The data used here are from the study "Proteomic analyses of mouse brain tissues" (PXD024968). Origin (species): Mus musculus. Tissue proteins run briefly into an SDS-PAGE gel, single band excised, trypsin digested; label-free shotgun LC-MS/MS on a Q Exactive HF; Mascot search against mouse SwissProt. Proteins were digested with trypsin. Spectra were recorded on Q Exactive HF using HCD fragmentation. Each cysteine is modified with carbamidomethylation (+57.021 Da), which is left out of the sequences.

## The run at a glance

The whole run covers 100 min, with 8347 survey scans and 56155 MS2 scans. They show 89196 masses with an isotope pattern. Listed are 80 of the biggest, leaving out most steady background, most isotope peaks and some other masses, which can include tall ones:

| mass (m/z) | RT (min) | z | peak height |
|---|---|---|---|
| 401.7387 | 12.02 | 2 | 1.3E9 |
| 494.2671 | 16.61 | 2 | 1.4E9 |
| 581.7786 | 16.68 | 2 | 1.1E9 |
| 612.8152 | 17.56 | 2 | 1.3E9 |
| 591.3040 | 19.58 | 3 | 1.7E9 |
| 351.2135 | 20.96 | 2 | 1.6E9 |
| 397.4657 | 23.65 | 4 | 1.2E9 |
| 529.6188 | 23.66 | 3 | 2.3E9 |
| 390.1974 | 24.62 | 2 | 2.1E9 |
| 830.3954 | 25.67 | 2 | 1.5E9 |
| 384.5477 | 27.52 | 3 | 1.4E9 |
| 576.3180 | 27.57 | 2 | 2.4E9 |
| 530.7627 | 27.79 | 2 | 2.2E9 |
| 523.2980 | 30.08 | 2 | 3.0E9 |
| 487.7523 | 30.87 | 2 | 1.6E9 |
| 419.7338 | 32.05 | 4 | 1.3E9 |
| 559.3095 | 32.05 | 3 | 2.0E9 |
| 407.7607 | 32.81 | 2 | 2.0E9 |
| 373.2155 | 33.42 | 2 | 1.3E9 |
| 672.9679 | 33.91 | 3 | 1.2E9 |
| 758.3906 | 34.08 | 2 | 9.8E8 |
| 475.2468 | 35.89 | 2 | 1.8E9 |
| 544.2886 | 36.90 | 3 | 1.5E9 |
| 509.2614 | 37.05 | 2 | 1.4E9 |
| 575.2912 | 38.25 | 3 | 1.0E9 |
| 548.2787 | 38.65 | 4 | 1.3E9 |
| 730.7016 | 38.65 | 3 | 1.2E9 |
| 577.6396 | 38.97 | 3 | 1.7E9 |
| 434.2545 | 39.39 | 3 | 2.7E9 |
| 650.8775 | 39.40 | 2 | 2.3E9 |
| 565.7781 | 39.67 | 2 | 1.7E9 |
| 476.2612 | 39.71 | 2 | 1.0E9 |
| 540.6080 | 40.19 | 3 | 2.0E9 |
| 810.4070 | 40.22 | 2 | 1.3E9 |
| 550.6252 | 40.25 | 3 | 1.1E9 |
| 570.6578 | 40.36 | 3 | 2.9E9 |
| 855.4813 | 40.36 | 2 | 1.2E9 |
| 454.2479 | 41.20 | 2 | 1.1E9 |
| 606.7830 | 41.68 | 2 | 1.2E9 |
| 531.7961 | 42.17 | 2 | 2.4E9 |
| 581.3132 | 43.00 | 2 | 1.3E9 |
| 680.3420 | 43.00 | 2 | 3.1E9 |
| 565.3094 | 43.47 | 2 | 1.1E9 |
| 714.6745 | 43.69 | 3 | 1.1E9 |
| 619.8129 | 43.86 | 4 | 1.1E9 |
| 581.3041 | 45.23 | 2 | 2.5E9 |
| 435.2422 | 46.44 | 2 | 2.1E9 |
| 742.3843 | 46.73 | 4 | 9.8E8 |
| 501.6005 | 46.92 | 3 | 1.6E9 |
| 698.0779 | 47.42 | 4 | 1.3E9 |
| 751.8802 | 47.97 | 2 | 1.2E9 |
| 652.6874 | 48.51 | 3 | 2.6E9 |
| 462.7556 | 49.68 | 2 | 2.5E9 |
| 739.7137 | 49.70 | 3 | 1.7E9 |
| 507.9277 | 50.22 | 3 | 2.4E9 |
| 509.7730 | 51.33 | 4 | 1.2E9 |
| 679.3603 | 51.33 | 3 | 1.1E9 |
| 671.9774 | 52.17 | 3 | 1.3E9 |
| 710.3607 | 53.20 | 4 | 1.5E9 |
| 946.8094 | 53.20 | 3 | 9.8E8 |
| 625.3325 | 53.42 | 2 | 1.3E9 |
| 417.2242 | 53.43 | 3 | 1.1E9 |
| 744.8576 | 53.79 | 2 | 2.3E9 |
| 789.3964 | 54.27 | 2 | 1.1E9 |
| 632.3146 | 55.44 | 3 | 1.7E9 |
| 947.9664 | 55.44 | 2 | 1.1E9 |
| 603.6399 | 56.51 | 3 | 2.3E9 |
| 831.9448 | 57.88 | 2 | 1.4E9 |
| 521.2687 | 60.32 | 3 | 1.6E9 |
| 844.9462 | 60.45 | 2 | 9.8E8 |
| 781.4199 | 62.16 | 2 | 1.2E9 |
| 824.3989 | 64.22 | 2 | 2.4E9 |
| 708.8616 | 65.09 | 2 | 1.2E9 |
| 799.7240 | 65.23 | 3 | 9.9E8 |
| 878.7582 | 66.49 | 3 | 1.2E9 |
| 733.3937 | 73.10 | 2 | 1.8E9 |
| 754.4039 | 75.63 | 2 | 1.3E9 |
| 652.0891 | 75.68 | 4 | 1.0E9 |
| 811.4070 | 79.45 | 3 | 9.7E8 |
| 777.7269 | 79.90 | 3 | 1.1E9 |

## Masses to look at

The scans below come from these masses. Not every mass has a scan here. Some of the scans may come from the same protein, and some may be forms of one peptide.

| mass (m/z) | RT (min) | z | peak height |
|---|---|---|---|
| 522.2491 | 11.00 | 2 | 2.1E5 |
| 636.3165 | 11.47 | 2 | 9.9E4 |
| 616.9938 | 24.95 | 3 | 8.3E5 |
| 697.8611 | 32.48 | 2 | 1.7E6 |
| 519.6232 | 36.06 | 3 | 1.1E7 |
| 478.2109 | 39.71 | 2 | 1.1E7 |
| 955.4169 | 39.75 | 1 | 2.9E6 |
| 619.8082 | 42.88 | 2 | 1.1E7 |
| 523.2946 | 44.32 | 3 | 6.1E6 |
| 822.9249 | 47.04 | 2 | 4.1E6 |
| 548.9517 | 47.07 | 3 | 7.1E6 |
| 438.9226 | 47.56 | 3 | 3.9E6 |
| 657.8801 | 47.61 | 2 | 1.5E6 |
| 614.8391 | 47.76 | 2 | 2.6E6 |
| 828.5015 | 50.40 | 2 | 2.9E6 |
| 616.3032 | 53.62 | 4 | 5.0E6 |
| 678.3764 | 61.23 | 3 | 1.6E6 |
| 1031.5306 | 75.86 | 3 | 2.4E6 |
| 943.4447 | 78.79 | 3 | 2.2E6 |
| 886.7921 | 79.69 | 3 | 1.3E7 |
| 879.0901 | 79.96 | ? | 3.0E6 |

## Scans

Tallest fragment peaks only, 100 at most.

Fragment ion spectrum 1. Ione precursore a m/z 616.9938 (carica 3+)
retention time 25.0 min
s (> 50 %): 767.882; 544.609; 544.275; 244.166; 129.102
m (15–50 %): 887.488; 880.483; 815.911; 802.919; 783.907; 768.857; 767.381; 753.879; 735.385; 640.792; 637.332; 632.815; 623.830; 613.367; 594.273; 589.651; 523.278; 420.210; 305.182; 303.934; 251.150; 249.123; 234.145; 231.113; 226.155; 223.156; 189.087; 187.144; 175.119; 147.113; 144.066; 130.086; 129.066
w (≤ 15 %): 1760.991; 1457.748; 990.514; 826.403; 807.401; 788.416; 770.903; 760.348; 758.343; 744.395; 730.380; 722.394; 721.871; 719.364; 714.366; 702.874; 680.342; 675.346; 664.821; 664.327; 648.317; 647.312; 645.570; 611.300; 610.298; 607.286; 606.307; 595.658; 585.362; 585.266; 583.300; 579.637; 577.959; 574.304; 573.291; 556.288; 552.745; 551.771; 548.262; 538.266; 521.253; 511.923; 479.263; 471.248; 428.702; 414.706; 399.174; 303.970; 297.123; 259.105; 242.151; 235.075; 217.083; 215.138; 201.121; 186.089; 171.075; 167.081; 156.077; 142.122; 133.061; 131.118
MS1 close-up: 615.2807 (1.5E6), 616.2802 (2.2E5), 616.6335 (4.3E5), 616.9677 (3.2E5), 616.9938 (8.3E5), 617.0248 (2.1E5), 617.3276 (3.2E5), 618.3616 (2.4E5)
Identified fragments:
- 147.113: y1 +K
- 244.166: y2 +P
- 585.362: y5 +LEV
- 880.483: y8 +SAH
- 680.342: y12^2+
- 744.395: y13^2+ +K
- 215.138: b2 +LT
- 428.702: b7^2+
- 632.815: b11^2+
- 753.879: b13^2+ +LE
- 129.102: y1-H2O
- 130.086: y1-NH3
- 226.155: y2-H2O
- 735.385: y13-H2O^2+
- 187.144: a2
- 595.658: precursor-CH4SO^3+
Candidate: LTM(+15.99)KNDHISAHLEVPK [near certain, 99%]
Protein: Titin (Ttn, A2ASS6)

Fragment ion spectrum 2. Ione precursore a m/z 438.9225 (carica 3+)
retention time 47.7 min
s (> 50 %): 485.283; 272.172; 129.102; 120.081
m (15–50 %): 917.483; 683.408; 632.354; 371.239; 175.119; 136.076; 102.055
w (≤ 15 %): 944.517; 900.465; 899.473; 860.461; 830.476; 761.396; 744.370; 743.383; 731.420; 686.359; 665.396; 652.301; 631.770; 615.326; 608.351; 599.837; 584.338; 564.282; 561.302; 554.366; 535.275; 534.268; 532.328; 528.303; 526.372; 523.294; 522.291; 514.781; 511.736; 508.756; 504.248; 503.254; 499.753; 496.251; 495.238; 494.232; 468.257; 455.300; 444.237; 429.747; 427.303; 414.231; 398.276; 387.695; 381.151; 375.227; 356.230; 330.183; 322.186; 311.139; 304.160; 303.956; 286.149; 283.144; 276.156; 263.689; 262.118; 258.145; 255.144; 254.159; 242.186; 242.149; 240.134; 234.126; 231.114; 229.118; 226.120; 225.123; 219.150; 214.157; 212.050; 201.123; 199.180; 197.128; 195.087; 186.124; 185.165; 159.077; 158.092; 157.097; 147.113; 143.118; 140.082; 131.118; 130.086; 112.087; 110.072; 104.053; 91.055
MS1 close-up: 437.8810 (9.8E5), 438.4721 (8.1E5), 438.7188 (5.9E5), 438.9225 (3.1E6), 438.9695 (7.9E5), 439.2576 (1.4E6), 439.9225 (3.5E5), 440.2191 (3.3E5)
Identified fragments:
- 175.119: y1 +R
- 272.172: y2 +P
- 371.239: y3 +V
- 186.124: y3^2+
- 485.283: y4 +N
- 632.354: y5 +F
- 761.396: y6 +E
- 860.461: y7 +V
- 917.483: y8 +G
- 523.294: y9^2+ +K
- 608.351: y11^2+ +GL
- 157.097: b2 +VG
- 398.276: b4 +LK
- 455.300: b5 +G
- 554.366: b6 +V
- 683.408: b7 +E
- 830.476: b8 +F
- 944.517: b9 +N
- 158.092: y1-NH3
- 254.159: y2-H2O
- 255.144: y2-NH3
- 468.257: y4-NH3
- 615.326: y5-NH3
- 743.383: y6-H2O
- 744.370: y6-NH3
- 899.473: y8-H2O
- 900.465: y8-NH3
- 514.781: y9-NH3^2+
- 599.837: y11-NH3^2+
- 219.150: b5-H2O^2+
- 665.396: b7-H2O
- 129.102: a2
- 242.186: a3
- 427.303: a5
- 526.372: a6
- 197.128: internal VP
- 201.123: internal VE-CO
- 229.118: internal VE
- 262.118: internal FN
- 356.230: internal GLKG
- 414.231: internal KGVE
- 102.055: imm(E)
- 112.087: imm(R-NH3)
- 120.081: imm(F)
Candidate: VGLKGVEFNVPR [near certain, 99%]
Protein: Titin (Ttn, A2ASS6)

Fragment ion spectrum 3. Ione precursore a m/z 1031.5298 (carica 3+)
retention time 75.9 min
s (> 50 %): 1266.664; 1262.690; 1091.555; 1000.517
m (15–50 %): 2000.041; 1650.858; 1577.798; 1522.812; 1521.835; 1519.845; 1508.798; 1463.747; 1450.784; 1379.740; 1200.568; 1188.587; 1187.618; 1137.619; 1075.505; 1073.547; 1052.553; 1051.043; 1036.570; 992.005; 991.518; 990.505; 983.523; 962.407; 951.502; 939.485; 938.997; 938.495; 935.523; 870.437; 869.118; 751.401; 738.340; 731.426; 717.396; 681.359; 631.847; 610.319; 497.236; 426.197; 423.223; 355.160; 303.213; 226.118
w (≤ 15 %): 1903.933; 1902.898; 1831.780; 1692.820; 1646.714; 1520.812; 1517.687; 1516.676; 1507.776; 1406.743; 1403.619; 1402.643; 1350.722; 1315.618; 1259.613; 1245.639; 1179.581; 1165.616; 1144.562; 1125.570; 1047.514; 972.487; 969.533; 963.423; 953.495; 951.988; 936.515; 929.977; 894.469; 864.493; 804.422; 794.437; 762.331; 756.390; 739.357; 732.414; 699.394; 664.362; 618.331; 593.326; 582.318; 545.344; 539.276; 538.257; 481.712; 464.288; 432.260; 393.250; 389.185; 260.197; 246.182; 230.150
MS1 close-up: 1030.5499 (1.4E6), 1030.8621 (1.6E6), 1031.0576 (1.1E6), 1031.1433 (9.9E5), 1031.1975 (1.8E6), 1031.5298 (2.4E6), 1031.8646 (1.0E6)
Identified fragments:
- 303.213: y2 +KR
- 432.260: y3 +E
- 545.344: y4 +L
- 731.426: y5 +W
- 894.469: y6 +Y
- 951.502: y7 +G
- 1052.553: y8 +T
- 1165.616: y9 +I
- 1262.690: y10 +P
- 631.847: y10^2+
- 1406.743: y12 +GS
- 1463.747: y13 +G
- 1577.798: y14 +N
- 1692.820: y15 +D
- 951.988: y17^2+ +PL
- 2000.041: y18 +P
- 1000.517: y18^2+
- 1051.043: y19^2+ +T
- 1187.618: y21^2+ +SW
- 230.150: b2 +TK
- 618.331: b6
- 717.396: b7 +V
- 804.422: b8 +S
- 990.505: b9 +W
- 1091.555: b10 +T
- 1188.587: b11 +P
- 1245.639: y10-NH3
- 991.518: y18-H2O^2+
- 992.005: y18-NH3^2+
- 699.394: b7-H2O
- 972.487: b9-H2O
- 1073.547: b10-H2O
- 389.185: internal GSML
- 423.223: internal PPLD
- 497.236: internal PLDNG
Candidate: TKGSMLVSWTPPLDNGGSPITGYWLEKR at M+2 [near certain, 99%]
Protein: Titin (Ttn, A2ASS6)

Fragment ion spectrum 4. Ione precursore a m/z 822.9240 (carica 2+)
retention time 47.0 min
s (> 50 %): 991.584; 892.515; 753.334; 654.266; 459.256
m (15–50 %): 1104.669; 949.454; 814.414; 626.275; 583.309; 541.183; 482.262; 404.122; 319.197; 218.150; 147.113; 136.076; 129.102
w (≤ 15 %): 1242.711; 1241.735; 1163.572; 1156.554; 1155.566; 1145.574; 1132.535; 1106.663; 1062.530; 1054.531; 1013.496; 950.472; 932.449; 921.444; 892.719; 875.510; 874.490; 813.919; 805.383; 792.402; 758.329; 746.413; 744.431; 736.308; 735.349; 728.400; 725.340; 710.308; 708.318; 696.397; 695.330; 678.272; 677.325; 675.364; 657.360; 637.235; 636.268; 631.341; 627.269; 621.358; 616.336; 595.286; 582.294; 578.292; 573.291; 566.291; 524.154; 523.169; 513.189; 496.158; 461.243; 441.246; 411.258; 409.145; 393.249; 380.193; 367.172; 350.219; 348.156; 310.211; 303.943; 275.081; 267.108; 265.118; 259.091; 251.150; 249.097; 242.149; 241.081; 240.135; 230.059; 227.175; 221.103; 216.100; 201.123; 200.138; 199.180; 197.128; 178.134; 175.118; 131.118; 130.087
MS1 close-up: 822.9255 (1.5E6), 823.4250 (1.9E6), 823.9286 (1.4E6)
Identified fragments:
- 147.113: y1 +K
- 218.150: y2 +A
- 319.197: y3 +T
- 482.262: y4 +Y
- 583.309: y5 +T
- 696.397: y6 +L
- 892.515: y8 +PV
- 991.584: y9 +V
- 1104.669: y10 +L
- 1241.735: y11 +H
- 621.358: y11^2+
- 275.081: b2 +CN
- 404.122: b3 +E
- 541.183: b4 +H
- 654.266: b5 +L
- 753.334: b6 +V
- 949.454: b8 +PV
- 1062.530: b9 +L
- 1163.572: b10 +T
- 582.294: b10^2+
- 129.102: y1-H2O
- 130.087: y1-NH3
- 200.138: y2-H2O
- 201.123: y2-NH3
- 523.169: b4-H2O
- 524.154: b4-NH3
- 637.235: b5-NH3
- 736.308: b6-NH3
- 1145.574: b10-H2O
- 573.291: b10-H2O^2+
- 513.189: a4
- 626.275: a5
- 725.340: a6
- 813.919: precursor-H2O^2+
- 814.414: precursor-NH3^2+
- 197.128: internal VP
- 249.097: internal EH-H2O
- 251.150: internal HL
- 265.118: internal TY
- 267.108: internal EH
- 310.211: internal LVP
- 350.219: internal HLV
- 380.193: internal EHL
- 411.258: internal PVLT
- 136.076: imm(Y)
Candidate: CNEHLVPVLTYTAK [near certain, 99%]
Protein: Titin (Ttn, A2ASS6)

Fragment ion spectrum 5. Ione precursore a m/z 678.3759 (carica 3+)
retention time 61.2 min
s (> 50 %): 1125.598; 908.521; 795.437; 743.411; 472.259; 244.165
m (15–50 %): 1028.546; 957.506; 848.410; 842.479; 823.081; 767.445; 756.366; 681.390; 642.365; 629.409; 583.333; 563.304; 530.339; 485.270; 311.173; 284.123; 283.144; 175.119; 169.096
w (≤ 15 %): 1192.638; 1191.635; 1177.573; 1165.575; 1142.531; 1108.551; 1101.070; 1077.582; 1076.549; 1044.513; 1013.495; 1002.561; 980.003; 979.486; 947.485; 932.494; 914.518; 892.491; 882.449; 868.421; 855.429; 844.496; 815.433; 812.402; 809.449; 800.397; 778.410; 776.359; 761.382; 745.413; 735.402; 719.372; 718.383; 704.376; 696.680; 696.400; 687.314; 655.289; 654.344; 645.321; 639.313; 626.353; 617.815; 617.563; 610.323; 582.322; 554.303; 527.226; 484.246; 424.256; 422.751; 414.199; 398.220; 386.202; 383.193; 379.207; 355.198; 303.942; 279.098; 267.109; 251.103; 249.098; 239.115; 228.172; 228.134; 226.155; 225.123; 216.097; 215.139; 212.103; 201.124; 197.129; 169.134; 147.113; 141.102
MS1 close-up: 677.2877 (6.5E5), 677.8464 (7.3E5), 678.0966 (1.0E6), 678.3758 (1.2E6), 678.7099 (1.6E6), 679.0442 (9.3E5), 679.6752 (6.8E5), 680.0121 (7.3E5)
Identified fragments:
- 147.113: y1 +K
- 244.165: y2 +P
- 472.259: y4 +PM
- 642.365: y6 +GL
- 743.411: y7 +T
- 842.479: y8 +V
- 957.506: y9 +D
- 1028.546: y10 +A
- 1125.598: y11 +P
- 563.304: y11^2+
- 228.172: b2 +VK
- 485.270: b5 +AGE
- 582.322: b6 +P
- 681.390: b7 +V
- 795.437: b8 +N
- 398.220: b8^2+
- 908.521: b9 +I
- 1191.635: b12 +PAD
- 226.155: y2-H2O
- 554.303: y11-H2O^2+
- 141.102: b3-H2O^2+
- 778.410: b8-NH3
- 767.445: a8
- 169.096: internal PA
- 169.134: internal PV-CO
- 197.129: internal PV
- 201.124: internal VT
- 228.134: internal NI
- 311.173: internal PVN
- 383.193: internal GEPV
- 386.202: internal KAGE
- 424.256: internal PVNI
- 1192.638: b12 isotope
Candidate: VKAGEPVNIPADVTGLPMPK [near certain, 99%]
Protein: Titin (Ttn, A2ASS6)
Likely co-fragmented peptide: EGPNFITMEGTVSDHIER (3+, m/z 677.99): y1 175.119, b3 284.123, y6 756.366, y7 855.429, y9 1013.495

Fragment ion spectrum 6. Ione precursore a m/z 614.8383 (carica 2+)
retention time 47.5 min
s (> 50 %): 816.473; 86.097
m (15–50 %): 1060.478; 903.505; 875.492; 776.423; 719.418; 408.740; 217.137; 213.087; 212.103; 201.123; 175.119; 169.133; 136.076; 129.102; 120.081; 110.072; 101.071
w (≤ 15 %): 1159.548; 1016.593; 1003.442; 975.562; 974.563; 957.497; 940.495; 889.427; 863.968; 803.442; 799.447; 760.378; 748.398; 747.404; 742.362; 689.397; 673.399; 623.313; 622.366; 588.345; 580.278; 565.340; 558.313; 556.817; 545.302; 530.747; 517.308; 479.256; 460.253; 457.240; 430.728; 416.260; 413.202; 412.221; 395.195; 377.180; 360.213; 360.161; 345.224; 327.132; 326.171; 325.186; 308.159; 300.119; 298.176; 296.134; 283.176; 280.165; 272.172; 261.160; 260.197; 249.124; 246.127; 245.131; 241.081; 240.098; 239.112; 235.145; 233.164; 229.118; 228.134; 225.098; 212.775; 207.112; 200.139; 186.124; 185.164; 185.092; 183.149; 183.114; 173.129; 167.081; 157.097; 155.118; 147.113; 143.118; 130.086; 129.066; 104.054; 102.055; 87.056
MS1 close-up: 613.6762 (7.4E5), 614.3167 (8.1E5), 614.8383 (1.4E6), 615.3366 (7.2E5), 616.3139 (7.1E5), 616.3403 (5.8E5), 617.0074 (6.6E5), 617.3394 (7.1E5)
Identified fragments:
- 175.119: y1 +R
- 272.172: y2 +P
- 565.340: y5 +PPV
- 622.366: y6 +G
- 719.418: y7 +P
- 360.213: y7^2+
- 816.473: y8 +P
- 408.740: y8^2+
- 903.505: y9 +S
- 1016.593: y10 +I
- 213.087: b2 +DP
- 326.171: b3 +I
- 413.202: b4 +S
- 957.497: b10
- 799.447: y8-NH3
- 308.159: b3-H2O
- 395.195: b4-H2O
- 185.092: a2
- 298.176: a3
- 86.097: imm(L/I)
Candidate: DPISPPGPPVPR [near certain, 99%]
Protein: Titin (Ttn, A2ASS6)
Likely co-fragmented peptide: LSQQIASHVVSTATQLR (3+, m/z 613.67): b2 201.123, y3 416.260, b4 457.240, y4 517.308, y5 588.345, y6 689.397, y7 776.423, y8 875.492, y9 974.563

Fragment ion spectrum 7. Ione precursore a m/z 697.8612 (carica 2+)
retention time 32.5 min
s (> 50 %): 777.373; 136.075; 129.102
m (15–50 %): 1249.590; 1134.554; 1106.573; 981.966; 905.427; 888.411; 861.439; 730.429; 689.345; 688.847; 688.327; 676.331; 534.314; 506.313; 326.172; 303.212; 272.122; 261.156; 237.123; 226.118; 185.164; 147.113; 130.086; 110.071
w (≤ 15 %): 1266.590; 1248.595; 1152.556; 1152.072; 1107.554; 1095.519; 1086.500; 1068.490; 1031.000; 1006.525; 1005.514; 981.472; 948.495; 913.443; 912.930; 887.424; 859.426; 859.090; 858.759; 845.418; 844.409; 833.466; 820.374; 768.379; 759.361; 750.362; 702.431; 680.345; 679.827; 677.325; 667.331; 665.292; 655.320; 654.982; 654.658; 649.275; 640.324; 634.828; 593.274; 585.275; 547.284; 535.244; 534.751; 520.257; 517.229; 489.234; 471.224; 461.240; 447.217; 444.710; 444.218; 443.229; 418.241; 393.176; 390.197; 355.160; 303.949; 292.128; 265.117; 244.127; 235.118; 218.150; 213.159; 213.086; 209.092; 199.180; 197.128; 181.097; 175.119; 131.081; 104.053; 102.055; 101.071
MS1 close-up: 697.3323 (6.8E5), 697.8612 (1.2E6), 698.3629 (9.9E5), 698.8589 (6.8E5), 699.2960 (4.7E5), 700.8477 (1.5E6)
Identified fragments:
- 147.113: y1 +K
- 261.156: y2 +N
- 390.197: y3 +E
- 447.217: y4 +G
- 665.292: y6 +MS
- 730.429: b6
- 948.495: b8 +MS
- 1005.514: b9 +G
- 1134.554: b10 +E
- 1248.595: b11 +N
- 129.102: y1-H2O
- 130.086: y1-NH3
- 244.127: y2-NH3
- 517.229: y5-NH3
- 702.431: a6
- 688.847: precursor-H2O^2+
- 689.345: precursor-NH3^2+
- 102.055: imm(E)
- 104.053: imm(M)
- 136.075: imm(Y)
- 1006.525: b9 isotope
Candidate: RTYIPVMSGENK [near certain, 99%]
Protein: Titin (Ttn, A2ASS6)

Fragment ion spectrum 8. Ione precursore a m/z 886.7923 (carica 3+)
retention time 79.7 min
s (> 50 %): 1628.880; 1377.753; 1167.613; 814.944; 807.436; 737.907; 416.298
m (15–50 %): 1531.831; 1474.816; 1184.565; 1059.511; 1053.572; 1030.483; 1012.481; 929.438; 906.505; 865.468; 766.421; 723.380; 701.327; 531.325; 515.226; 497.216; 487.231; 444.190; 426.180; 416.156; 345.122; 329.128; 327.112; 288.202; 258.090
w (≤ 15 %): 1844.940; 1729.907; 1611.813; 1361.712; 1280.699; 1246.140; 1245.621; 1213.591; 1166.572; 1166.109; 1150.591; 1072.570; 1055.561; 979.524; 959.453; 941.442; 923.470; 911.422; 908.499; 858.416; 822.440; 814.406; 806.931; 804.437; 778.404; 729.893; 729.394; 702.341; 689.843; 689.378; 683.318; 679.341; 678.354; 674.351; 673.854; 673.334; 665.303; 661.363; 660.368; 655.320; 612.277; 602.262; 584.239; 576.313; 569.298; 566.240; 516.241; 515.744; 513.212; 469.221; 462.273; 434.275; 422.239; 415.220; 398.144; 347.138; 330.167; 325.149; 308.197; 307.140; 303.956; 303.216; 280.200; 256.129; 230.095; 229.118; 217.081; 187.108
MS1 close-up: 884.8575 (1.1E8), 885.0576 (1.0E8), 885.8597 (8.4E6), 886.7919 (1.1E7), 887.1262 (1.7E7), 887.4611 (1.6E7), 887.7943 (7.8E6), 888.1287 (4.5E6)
Identified fragments:
- 303.216: y2 +RK
- 416.298: y3 +I
- 531.325: y4 +D
- 660.368: y5 +E
- 807.436: y6 +F
- 906.505: y7 +V
- 1053.572: y8 +F
- 1167.613: y9 +N
- 1280.699: y10 +I
- 1377.753: y11 +P
- 689.378: y11^2+
- 1474.816: y12 +P
- 737.907: y12^2+
- 1531.831: y13 +G
- 766.421: y13^2+
- 1628.880: y14 +P
- 814.944: y14^2+
- 1729.907: y15 +T
- 865.468: y15^2+
- 1844.940: y16 +D
- 979.524: y17^2+ +L
- 1072.570: y19^2+ +SV
- 329.128: b3 +APC
- 416.156: b4 +S
- 515.226: b5 +V
- 602.262: b6 +S
- 701.327: b7 +V
- 814.406: b8 +L
- 929.438: b9 +D
- 1030.483: b10 +T
- 1184.565: b12 +PG
- 1150.591: y9-NH3
- 729.394: y12-NH3^2+
- 398.144: b4-H2O
- 497.216: b5-H2O
- 683.318: b7-H2O
- 911.422: b9-H2O
- 1012.481: b10-H2O
- 487.231: a5
- 673.334: a7
- 187.108: internal SV
- 217.081: internal DT
- 229.118: internal LD
- 230.095: internal PC-CO
- 256.129: internal TPG
- 258.090: internal PC
- 308.197: internal PPI
- 327.112: internal PCS-H2O
- 330.167: internal LDT
- 345.122: internal PCS
- 347.138: internal CSV
- 415.220: internal SVLD
- 422.239: internal PPIN
- 444.190: internal PCSV
- 462.273: internal PGPPI
- 576.313: internal PGPPIN
- 729.893: y12-NH3^2+ isotope
Candidate: APCSVSVLDTPGPPINFVFEDIRK [very likely, 95%]
Protein: Titin (Ttn, A2ASS6)

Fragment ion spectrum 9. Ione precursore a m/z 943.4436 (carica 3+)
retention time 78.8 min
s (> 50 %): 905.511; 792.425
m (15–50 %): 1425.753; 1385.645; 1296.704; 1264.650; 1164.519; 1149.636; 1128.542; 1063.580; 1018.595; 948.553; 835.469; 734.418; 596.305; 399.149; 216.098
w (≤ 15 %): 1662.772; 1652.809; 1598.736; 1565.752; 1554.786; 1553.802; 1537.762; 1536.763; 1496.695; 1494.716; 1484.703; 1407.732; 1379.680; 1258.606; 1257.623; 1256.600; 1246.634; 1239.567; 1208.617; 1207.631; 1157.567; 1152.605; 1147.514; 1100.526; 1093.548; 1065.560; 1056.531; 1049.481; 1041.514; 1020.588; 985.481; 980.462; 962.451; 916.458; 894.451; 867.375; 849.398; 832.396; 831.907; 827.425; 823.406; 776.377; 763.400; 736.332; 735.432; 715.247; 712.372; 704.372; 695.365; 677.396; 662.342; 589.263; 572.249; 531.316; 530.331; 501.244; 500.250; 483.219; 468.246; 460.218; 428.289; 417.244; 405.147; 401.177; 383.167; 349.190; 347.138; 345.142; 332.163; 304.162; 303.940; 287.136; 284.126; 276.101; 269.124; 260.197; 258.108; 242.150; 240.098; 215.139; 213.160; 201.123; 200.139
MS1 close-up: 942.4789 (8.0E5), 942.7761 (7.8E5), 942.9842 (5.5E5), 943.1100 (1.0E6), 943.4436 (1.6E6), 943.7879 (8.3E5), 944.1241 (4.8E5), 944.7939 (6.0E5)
Identified fragments:
- 304.162: y2 +ER
- 417.244: y3 +I
- 530.331: y4 +I
- 677.396: y5 +F
- 734.418: y6 +G
- 835.469: y7 +T
- 948.553: y8 +I
- 1063.580: y9 +D
- 1207.631: y11 +GS
- 1264.650: y12 +G
- 1379.680: y13 +D
- 1494.716: y14 +D
- 1565.752: y15 +A
- 1662.772: y16 +P
- 831.907: y16^2+
- 662.342: b5
- 776.377: b6 +N
- 962.451: b7 +W
- 1049.481: b8 +S
- 1164.519: b9 +D
- 287.136: y2-NH3
- 1246.634: y12-H2O
- 1100.526: b9-CH4SO
- 284.126: internal DPA
- 399.149: internal DPAD
- 501.244: internal LNWS
Candidate: KM(+15.99)CLLNWSDPADDGGSDITGFIIER at M+2 [near certain, 99%]
Protein: Titin (Ttn, A2ASS6)

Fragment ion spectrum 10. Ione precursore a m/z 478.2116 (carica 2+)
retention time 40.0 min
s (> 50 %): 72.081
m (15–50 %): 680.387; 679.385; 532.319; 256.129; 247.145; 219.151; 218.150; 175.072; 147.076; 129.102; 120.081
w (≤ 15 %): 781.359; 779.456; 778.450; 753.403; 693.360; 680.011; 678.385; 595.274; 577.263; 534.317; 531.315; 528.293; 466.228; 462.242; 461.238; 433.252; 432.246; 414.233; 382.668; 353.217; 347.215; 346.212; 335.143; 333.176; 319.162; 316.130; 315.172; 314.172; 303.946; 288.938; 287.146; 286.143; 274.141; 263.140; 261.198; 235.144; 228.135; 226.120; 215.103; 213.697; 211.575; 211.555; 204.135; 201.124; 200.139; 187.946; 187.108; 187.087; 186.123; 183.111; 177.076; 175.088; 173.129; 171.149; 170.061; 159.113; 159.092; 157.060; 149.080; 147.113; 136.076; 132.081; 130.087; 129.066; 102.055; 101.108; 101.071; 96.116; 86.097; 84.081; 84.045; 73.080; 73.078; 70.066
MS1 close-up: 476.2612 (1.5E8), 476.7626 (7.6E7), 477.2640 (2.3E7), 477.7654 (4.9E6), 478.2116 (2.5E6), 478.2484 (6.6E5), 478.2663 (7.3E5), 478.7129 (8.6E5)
Identified fragments:
- 147.113: y1 +K
- 204.135: y2 +G
- 319.162: y3 +D
- 466.228: y4 +F
- 595.274: y5 +E
- 781.359: y6 +W
- 175.072: b2 +SS
- 129.102: y1-H2O
- 130.087: y1-NH3
- 186.123: y2-H2O
- 187.108: y2-NH3
- 577.263: y5-H2O
- 382.668: y6-NH3^2+
- 157.060: b2-H2O
- 147.076: a2
- 84.045: imm(E-H2O)
- 84.081: imm(K-NH3)
- 101.108: imm(K)
- 102.055: imm(E)
- 120.081: imm(F)
- 159.092: imm(W)
Candidate: SSWEFDGK [near certain, 99%]
Protein: Titin (Ttn, A2ASS6)

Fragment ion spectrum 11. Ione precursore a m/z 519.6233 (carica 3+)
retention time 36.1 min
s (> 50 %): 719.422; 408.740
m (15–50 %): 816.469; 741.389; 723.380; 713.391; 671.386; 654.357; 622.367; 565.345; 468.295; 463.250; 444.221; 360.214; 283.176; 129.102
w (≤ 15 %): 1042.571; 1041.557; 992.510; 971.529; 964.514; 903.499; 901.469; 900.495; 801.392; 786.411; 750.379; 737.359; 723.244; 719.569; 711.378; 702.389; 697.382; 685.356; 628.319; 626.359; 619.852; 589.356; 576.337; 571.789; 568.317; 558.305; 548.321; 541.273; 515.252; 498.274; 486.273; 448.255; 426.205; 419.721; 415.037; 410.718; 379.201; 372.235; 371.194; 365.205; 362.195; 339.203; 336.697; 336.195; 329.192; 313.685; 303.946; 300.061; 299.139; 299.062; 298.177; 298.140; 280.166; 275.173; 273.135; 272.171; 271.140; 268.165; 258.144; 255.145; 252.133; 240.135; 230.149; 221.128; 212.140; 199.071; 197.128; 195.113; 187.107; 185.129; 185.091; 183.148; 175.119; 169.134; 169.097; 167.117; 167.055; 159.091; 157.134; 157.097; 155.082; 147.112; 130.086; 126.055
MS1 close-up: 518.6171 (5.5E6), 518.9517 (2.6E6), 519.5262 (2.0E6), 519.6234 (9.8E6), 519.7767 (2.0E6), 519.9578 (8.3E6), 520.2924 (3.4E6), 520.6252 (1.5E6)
Against scan 6, the neutral mass is about 328.19 Da heavier. The peaks in common include that scan's y2, y5, y6, y7, y7^2+, y8, y8^2+ and y9. Shifted by that mass: that scan's b2 to 541.273 (b5 here), b3 to 654.357 (b6 here), b4 to 741.389 (b7 here).
Identified fragments:
- 175.119: y1 +R
- 272.171: y2 +P
- 468.295: y4 +PV
- 565.345: y5 +P
- 283.176: y5^2+
- 622.367: y6 +G
- 719.422: y7 +P
- 360.214: y7^2+
- 816.469: y8 +P
- 408.740: y8^2+
- 903.499: y9 +S
- 329.192: b3 +TAR
- 444.221: b4 +D
- 541.273: b5 +P
- 271.140: b5^2+
- 654.357: b6 +I
- 741.389: b7 +S
- 371.194: b7^2+
- 419.721: b8^2+ +P
- 992.510: b10 +PG
- 255.145: y2-NH3
- 548.321: y5-NH3
- 702.389: y7-NH3
- 155.082: b2-H2O
- 426.205: b4-H2O
- 723.380: b7-H2O
- 362.195: b7-H2O^2+
- 410.718: b8-H2O^2+
- 626.359: a6
- 713.391: a7
- 964.514: a10
- 157.097: internal SP-CO
- 167.117: internal PP-CO
- 169.134: internal PV-CO
- 185.091: internal SP
- 195.113: internal PP
- 197.128: internal PV
- 252.133: internal PPG
- 280.166: internal PIS-H2O
- 298.177: internal PIS
- 448.255: internal PGPPV
Candidate: TARDPISPPGPPVPR [near certain, 99%]
Protein: Titin (Ttn, A2ASS6)

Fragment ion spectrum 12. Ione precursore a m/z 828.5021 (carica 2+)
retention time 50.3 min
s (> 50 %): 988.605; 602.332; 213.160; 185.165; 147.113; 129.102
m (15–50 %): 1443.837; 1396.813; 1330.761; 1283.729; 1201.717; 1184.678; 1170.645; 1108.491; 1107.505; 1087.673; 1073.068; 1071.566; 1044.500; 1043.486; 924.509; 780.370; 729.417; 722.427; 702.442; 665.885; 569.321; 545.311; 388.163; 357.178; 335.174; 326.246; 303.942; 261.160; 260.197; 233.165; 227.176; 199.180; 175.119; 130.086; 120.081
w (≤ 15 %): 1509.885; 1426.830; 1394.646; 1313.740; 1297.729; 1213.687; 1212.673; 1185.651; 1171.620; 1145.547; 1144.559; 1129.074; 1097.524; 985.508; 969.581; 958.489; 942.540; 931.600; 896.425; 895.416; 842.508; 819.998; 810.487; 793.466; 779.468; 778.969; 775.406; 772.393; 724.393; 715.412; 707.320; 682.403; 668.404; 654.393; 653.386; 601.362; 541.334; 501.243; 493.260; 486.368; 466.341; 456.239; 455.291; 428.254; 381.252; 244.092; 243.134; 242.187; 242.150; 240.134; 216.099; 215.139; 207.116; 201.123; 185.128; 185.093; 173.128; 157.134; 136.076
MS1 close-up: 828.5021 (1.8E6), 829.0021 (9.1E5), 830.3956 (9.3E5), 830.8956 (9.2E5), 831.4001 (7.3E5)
Identified fragments:
- 147.113: y1 +K
- 260.197: y2 +I
- 486.368: y4 +LI
- 702.442: y6 +SE
- 931.600: y8 +TK
- 988.605: y9 +G
- 1087.673: y10 +V
- 1201.717: y11 +N
- 601.362: y11^2+
- 1330.761: y12 +E
- 665.885: y12^2+
- 1443.837: y13 +I
- 722.427: y13^2+
- 778.969: y14^2+ +I
- 213.160: b2 +VI
- 326.246: b3 +I
- 455.291: b4 +E
- 569.321: b5 +N
- 668.404: b6 +V
- 1170.645: b11
- 1283.729: b12 +L
- 1396.813: b13 +I
- 1509.885: b14 +I
- 129.102: y1-H2O
- 130.086: y1-NH3
- 242.187: y2-H2O
- 1184.678: y11-NH3
- 1313.740: y12-NH3
- 1426.830: y13-NH3
- 185.165: a2
- 541.334: a5
- 819.998: precursor-NH3^2+
- 199.180: internal II-CO
- 215.139: internal IE-CO
- 216.099: internal EN-CO
- 227.176: internal II
- 243.134: internal IE
- 244.092: internal EN
- 357.178: internal IEN
- 779.468: y14^2+ isotope
Candidate: VIIENVGTKSELIIK [near certain, 99%]
Protein: Titin (Ttn, A2ASS6)

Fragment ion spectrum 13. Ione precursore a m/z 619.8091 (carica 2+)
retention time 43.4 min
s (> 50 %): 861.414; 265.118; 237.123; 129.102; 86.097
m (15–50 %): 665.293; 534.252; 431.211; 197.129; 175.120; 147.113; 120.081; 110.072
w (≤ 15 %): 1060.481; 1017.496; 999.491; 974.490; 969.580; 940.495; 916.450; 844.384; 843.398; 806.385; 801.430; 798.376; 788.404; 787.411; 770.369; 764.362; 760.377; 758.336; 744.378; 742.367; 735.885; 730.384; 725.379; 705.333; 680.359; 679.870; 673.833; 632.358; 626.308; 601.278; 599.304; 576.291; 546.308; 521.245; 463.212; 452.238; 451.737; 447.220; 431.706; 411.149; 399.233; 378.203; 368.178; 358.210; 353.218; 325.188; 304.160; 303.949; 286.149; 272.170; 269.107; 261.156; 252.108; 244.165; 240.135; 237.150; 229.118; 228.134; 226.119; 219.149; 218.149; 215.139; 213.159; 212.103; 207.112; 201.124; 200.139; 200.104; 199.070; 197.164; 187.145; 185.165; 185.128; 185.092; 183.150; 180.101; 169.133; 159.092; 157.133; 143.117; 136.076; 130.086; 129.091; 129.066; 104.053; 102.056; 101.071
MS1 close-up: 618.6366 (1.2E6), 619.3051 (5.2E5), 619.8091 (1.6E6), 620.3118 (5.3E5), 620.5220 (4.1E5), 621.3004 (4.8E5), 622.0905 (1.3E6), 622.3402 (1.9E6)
Relative to scan 7, this peptide measures about 156.10 Da lighter. Shared peaks include that scan's y1, y2, y4 and y6.
Identified fragments:
- 147.113: y1 +K
- 261.156: y2 +N
- 447.220: y4 +GE
- 534.252: y5 +S
- 665.293: y6 +M
- 764.362: y7 +V
- 861.414: y8 +P
- 431.211: y8^2+
- 974.490: y9 +I
- 265.118: b2 +TY
- 378.203: b3 +I
- 129.102: y1-H2O
- 130.086: y1-NH3
- 843.398: y8-H2O
- 844.384: y8-NH3
- 237.123: a2
- 169.133: internal PV-CO
- 197.129: internal PV
- 86.097: imm(L/I)
- 102.056: imm(E)
- 104.053: imm(M)
- 136.076: imm(Y)
Candidate: TYIPVMSGENK [near certain, 99%]
Protein: Titin (Ttn, A2ASS6)

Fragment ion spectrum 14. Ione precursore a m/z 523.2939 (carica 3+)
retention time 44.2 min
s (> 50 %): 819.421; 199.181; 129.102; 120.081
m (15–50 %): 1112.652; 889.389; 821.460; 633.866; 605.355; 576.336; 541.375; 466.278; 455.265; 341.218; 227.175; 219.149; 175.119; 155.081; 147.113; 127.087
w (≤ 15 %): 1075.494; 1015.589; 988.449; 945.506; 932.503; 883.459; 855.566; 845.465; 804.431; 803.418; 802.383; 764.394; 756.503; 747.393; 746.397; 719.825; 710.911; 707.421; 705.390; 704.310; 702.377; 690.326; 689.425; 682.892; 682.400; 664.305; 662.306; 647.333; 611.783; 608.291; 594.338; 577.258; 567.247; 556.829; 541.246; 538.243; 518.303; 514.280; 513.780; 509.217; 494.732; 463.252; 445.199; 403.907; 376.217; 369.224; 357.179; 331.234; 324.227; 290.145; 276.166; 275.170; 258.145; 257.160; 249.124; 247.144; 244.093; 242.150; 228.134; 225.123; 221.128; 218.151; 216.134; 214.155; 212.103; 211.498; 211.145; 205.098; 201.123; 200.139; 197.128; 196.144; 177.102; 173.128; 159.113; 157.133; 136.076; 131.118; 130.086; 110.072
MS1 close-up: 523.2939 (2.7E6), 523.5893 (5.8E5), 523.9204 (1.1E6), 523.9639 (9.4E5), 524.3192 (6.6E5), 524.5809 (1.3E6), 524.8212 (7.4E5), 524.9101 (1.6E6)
Identified fragments:
- 147.113: y1 +K
- 218.151: y2 +A
- 331.234: y3 +L
- 541.375: y5 +PL
- 756.503: y7 +SK
- 855.566: y8 +V
- 1015.589: y9 +C
- 1112.652: y10 +P
- 556.829: y10^2+
- 605.355: y11^2+ +P
- 633.866: y12^2+ +G
- 682.400: y13^2+ +P
- 455.265: y13^3+
- 710.911: y14^2+ +G
- 205.098: b2 +FG
- 129.102: y1-H2O
- 130.086: y1-NH3
- 200.139: y2-H2O
- 201.123: y2-NH3
- 702.377: b14-H2O^2+
- 177.102: a2
- 212.103: internal GPG
- 324.227: internal PLL
- 509.217: internal PGPPC
- 541.246: internal PPCVS
- 608.291: internal PGPPCV
- 120.081: imm(F)
Candidate: FGPGPPCVSKPLLAK [near certain, 99%]
Protein: Titin (Ttn, A2ASS6)

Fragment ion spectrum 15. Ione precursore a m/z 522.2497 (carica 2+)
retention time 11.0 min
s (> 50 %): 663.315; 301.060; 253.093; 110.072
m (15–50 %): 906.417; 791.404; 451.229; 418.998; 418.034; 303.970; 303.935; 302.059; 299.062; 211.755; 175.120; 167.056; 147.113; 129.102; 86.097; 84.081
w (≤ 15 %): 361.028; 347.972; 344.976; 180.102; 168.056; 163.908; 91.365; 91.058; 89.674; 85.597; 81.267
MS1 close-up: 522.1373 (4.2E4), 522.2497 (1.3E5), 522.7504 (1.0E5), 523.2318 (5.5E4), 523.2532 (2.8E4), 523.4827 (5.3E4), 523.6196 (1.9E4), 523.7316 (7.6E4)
Identified fragments:
- 175.120: y1 +R
- 451.229: y3 +FE
- 663.315: y5 +PD
- 791.404: y6 +K
- 906.417: y7 +D
- 253.093: b2 +HD
- 84.081: imm(K-NH3)
- 110.072: imm(H)
Candidate: HDKPDFER [near certain, 99%]
Protein: Titin (Ttn, A2ASS6)

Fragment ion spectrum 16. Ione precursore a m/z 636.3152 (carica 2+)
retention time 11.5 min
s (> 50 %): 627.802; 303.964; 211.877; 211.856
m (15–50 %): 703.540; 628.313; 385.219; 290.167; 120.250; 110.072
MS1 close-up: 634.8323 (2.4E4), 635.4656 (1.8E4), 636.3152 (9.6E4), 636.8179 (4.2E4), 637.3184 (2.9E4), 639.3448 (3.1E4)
Identified fragments:
- 385.219: b3 +REV
- 627.802: precursor-NH3^2+
- 110.072: imm(H)
Candidate: REVNSTHWSR [toss-up, 60%] or none of these [toss-up, 40%]
Protein: Titin (Ttn, A2ASS6), if the peptide is right

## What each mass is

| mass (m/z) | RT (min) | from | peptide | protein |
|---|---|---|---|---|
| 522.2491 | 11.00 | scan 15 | HDKPDFER | Ttn |
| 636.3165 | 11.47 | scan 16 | REVNSTHWSR (uncertain) | Ttn, if the peptide is right |
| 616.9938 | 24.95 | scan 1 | LTM(+15.99)KNDHISAHLEVPK | Ttn |
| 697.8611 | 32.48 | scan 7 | RTYIPVMSGENK | Ttn |
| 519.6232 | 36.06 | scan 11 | TARDPISPPGPPVPR | Ttn |
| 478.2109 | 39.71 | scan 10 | SSWEFDGK | Ttn |
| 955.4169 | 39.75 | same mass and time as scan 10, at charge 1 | SSWEFDGK | Ttn |
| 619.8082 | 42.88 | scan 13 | TYIPVMSGENK | Ttn |
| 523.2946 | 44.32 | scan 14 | FGPGPPCVSKPLLAK | Ttn |
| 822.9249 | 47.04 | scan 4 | CNEHLVPVLTYTAK | Ttn |
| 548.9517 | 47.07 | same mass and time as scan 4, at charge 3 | CNEHLVPVLTYTAK | Ttn |
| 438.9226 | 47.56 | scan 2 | VGLKGVEFNVPR | Ttn |
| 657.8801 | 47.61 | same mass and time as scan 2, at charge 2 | VGLKGVEFNVPR | Ttn |
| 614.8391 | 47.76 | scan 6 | DPISPPGPPVPR | Ttn |
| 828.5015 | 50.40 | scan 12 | VIIENVGTKSELIIK | Ttn |
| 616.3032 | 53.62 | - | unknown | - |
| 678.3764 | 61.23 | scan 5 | VKAGEPVNIPADVTGLPMPK | Ttn |
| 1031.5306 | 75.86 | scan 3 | TKGSMLVSWTPPLDNGGSPITGYWLEKR at M+2 | Ttn |
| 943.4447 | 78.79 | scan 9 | KM(+15.99)CLLNWSDPADDGGSDITGFIIER at M+2 | Ttn |
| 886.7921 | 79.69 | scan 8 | APCSVSVLDTPGPPINFVFEDIRK | Ttn |
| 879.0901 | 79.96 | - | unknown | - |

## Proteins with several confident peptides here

- Scans 1, 2, 3, 4, 5, 6, 7, 8, 9, 10, 11, 12, 13, 14 and 15: 15 peptides of Titin (Ttn, A2ASS6). These scans cover residues 16222-16237, 16313-16324, 16418-16431, 16581-16604, 16672-16686, 16784-16798, 16939-16953, 17000-17024, 17125-17132, 17199-17218, 17400-17427, 17445-17456 and 17631-17638 of its 35213 residues. Scan 16 may belong here too.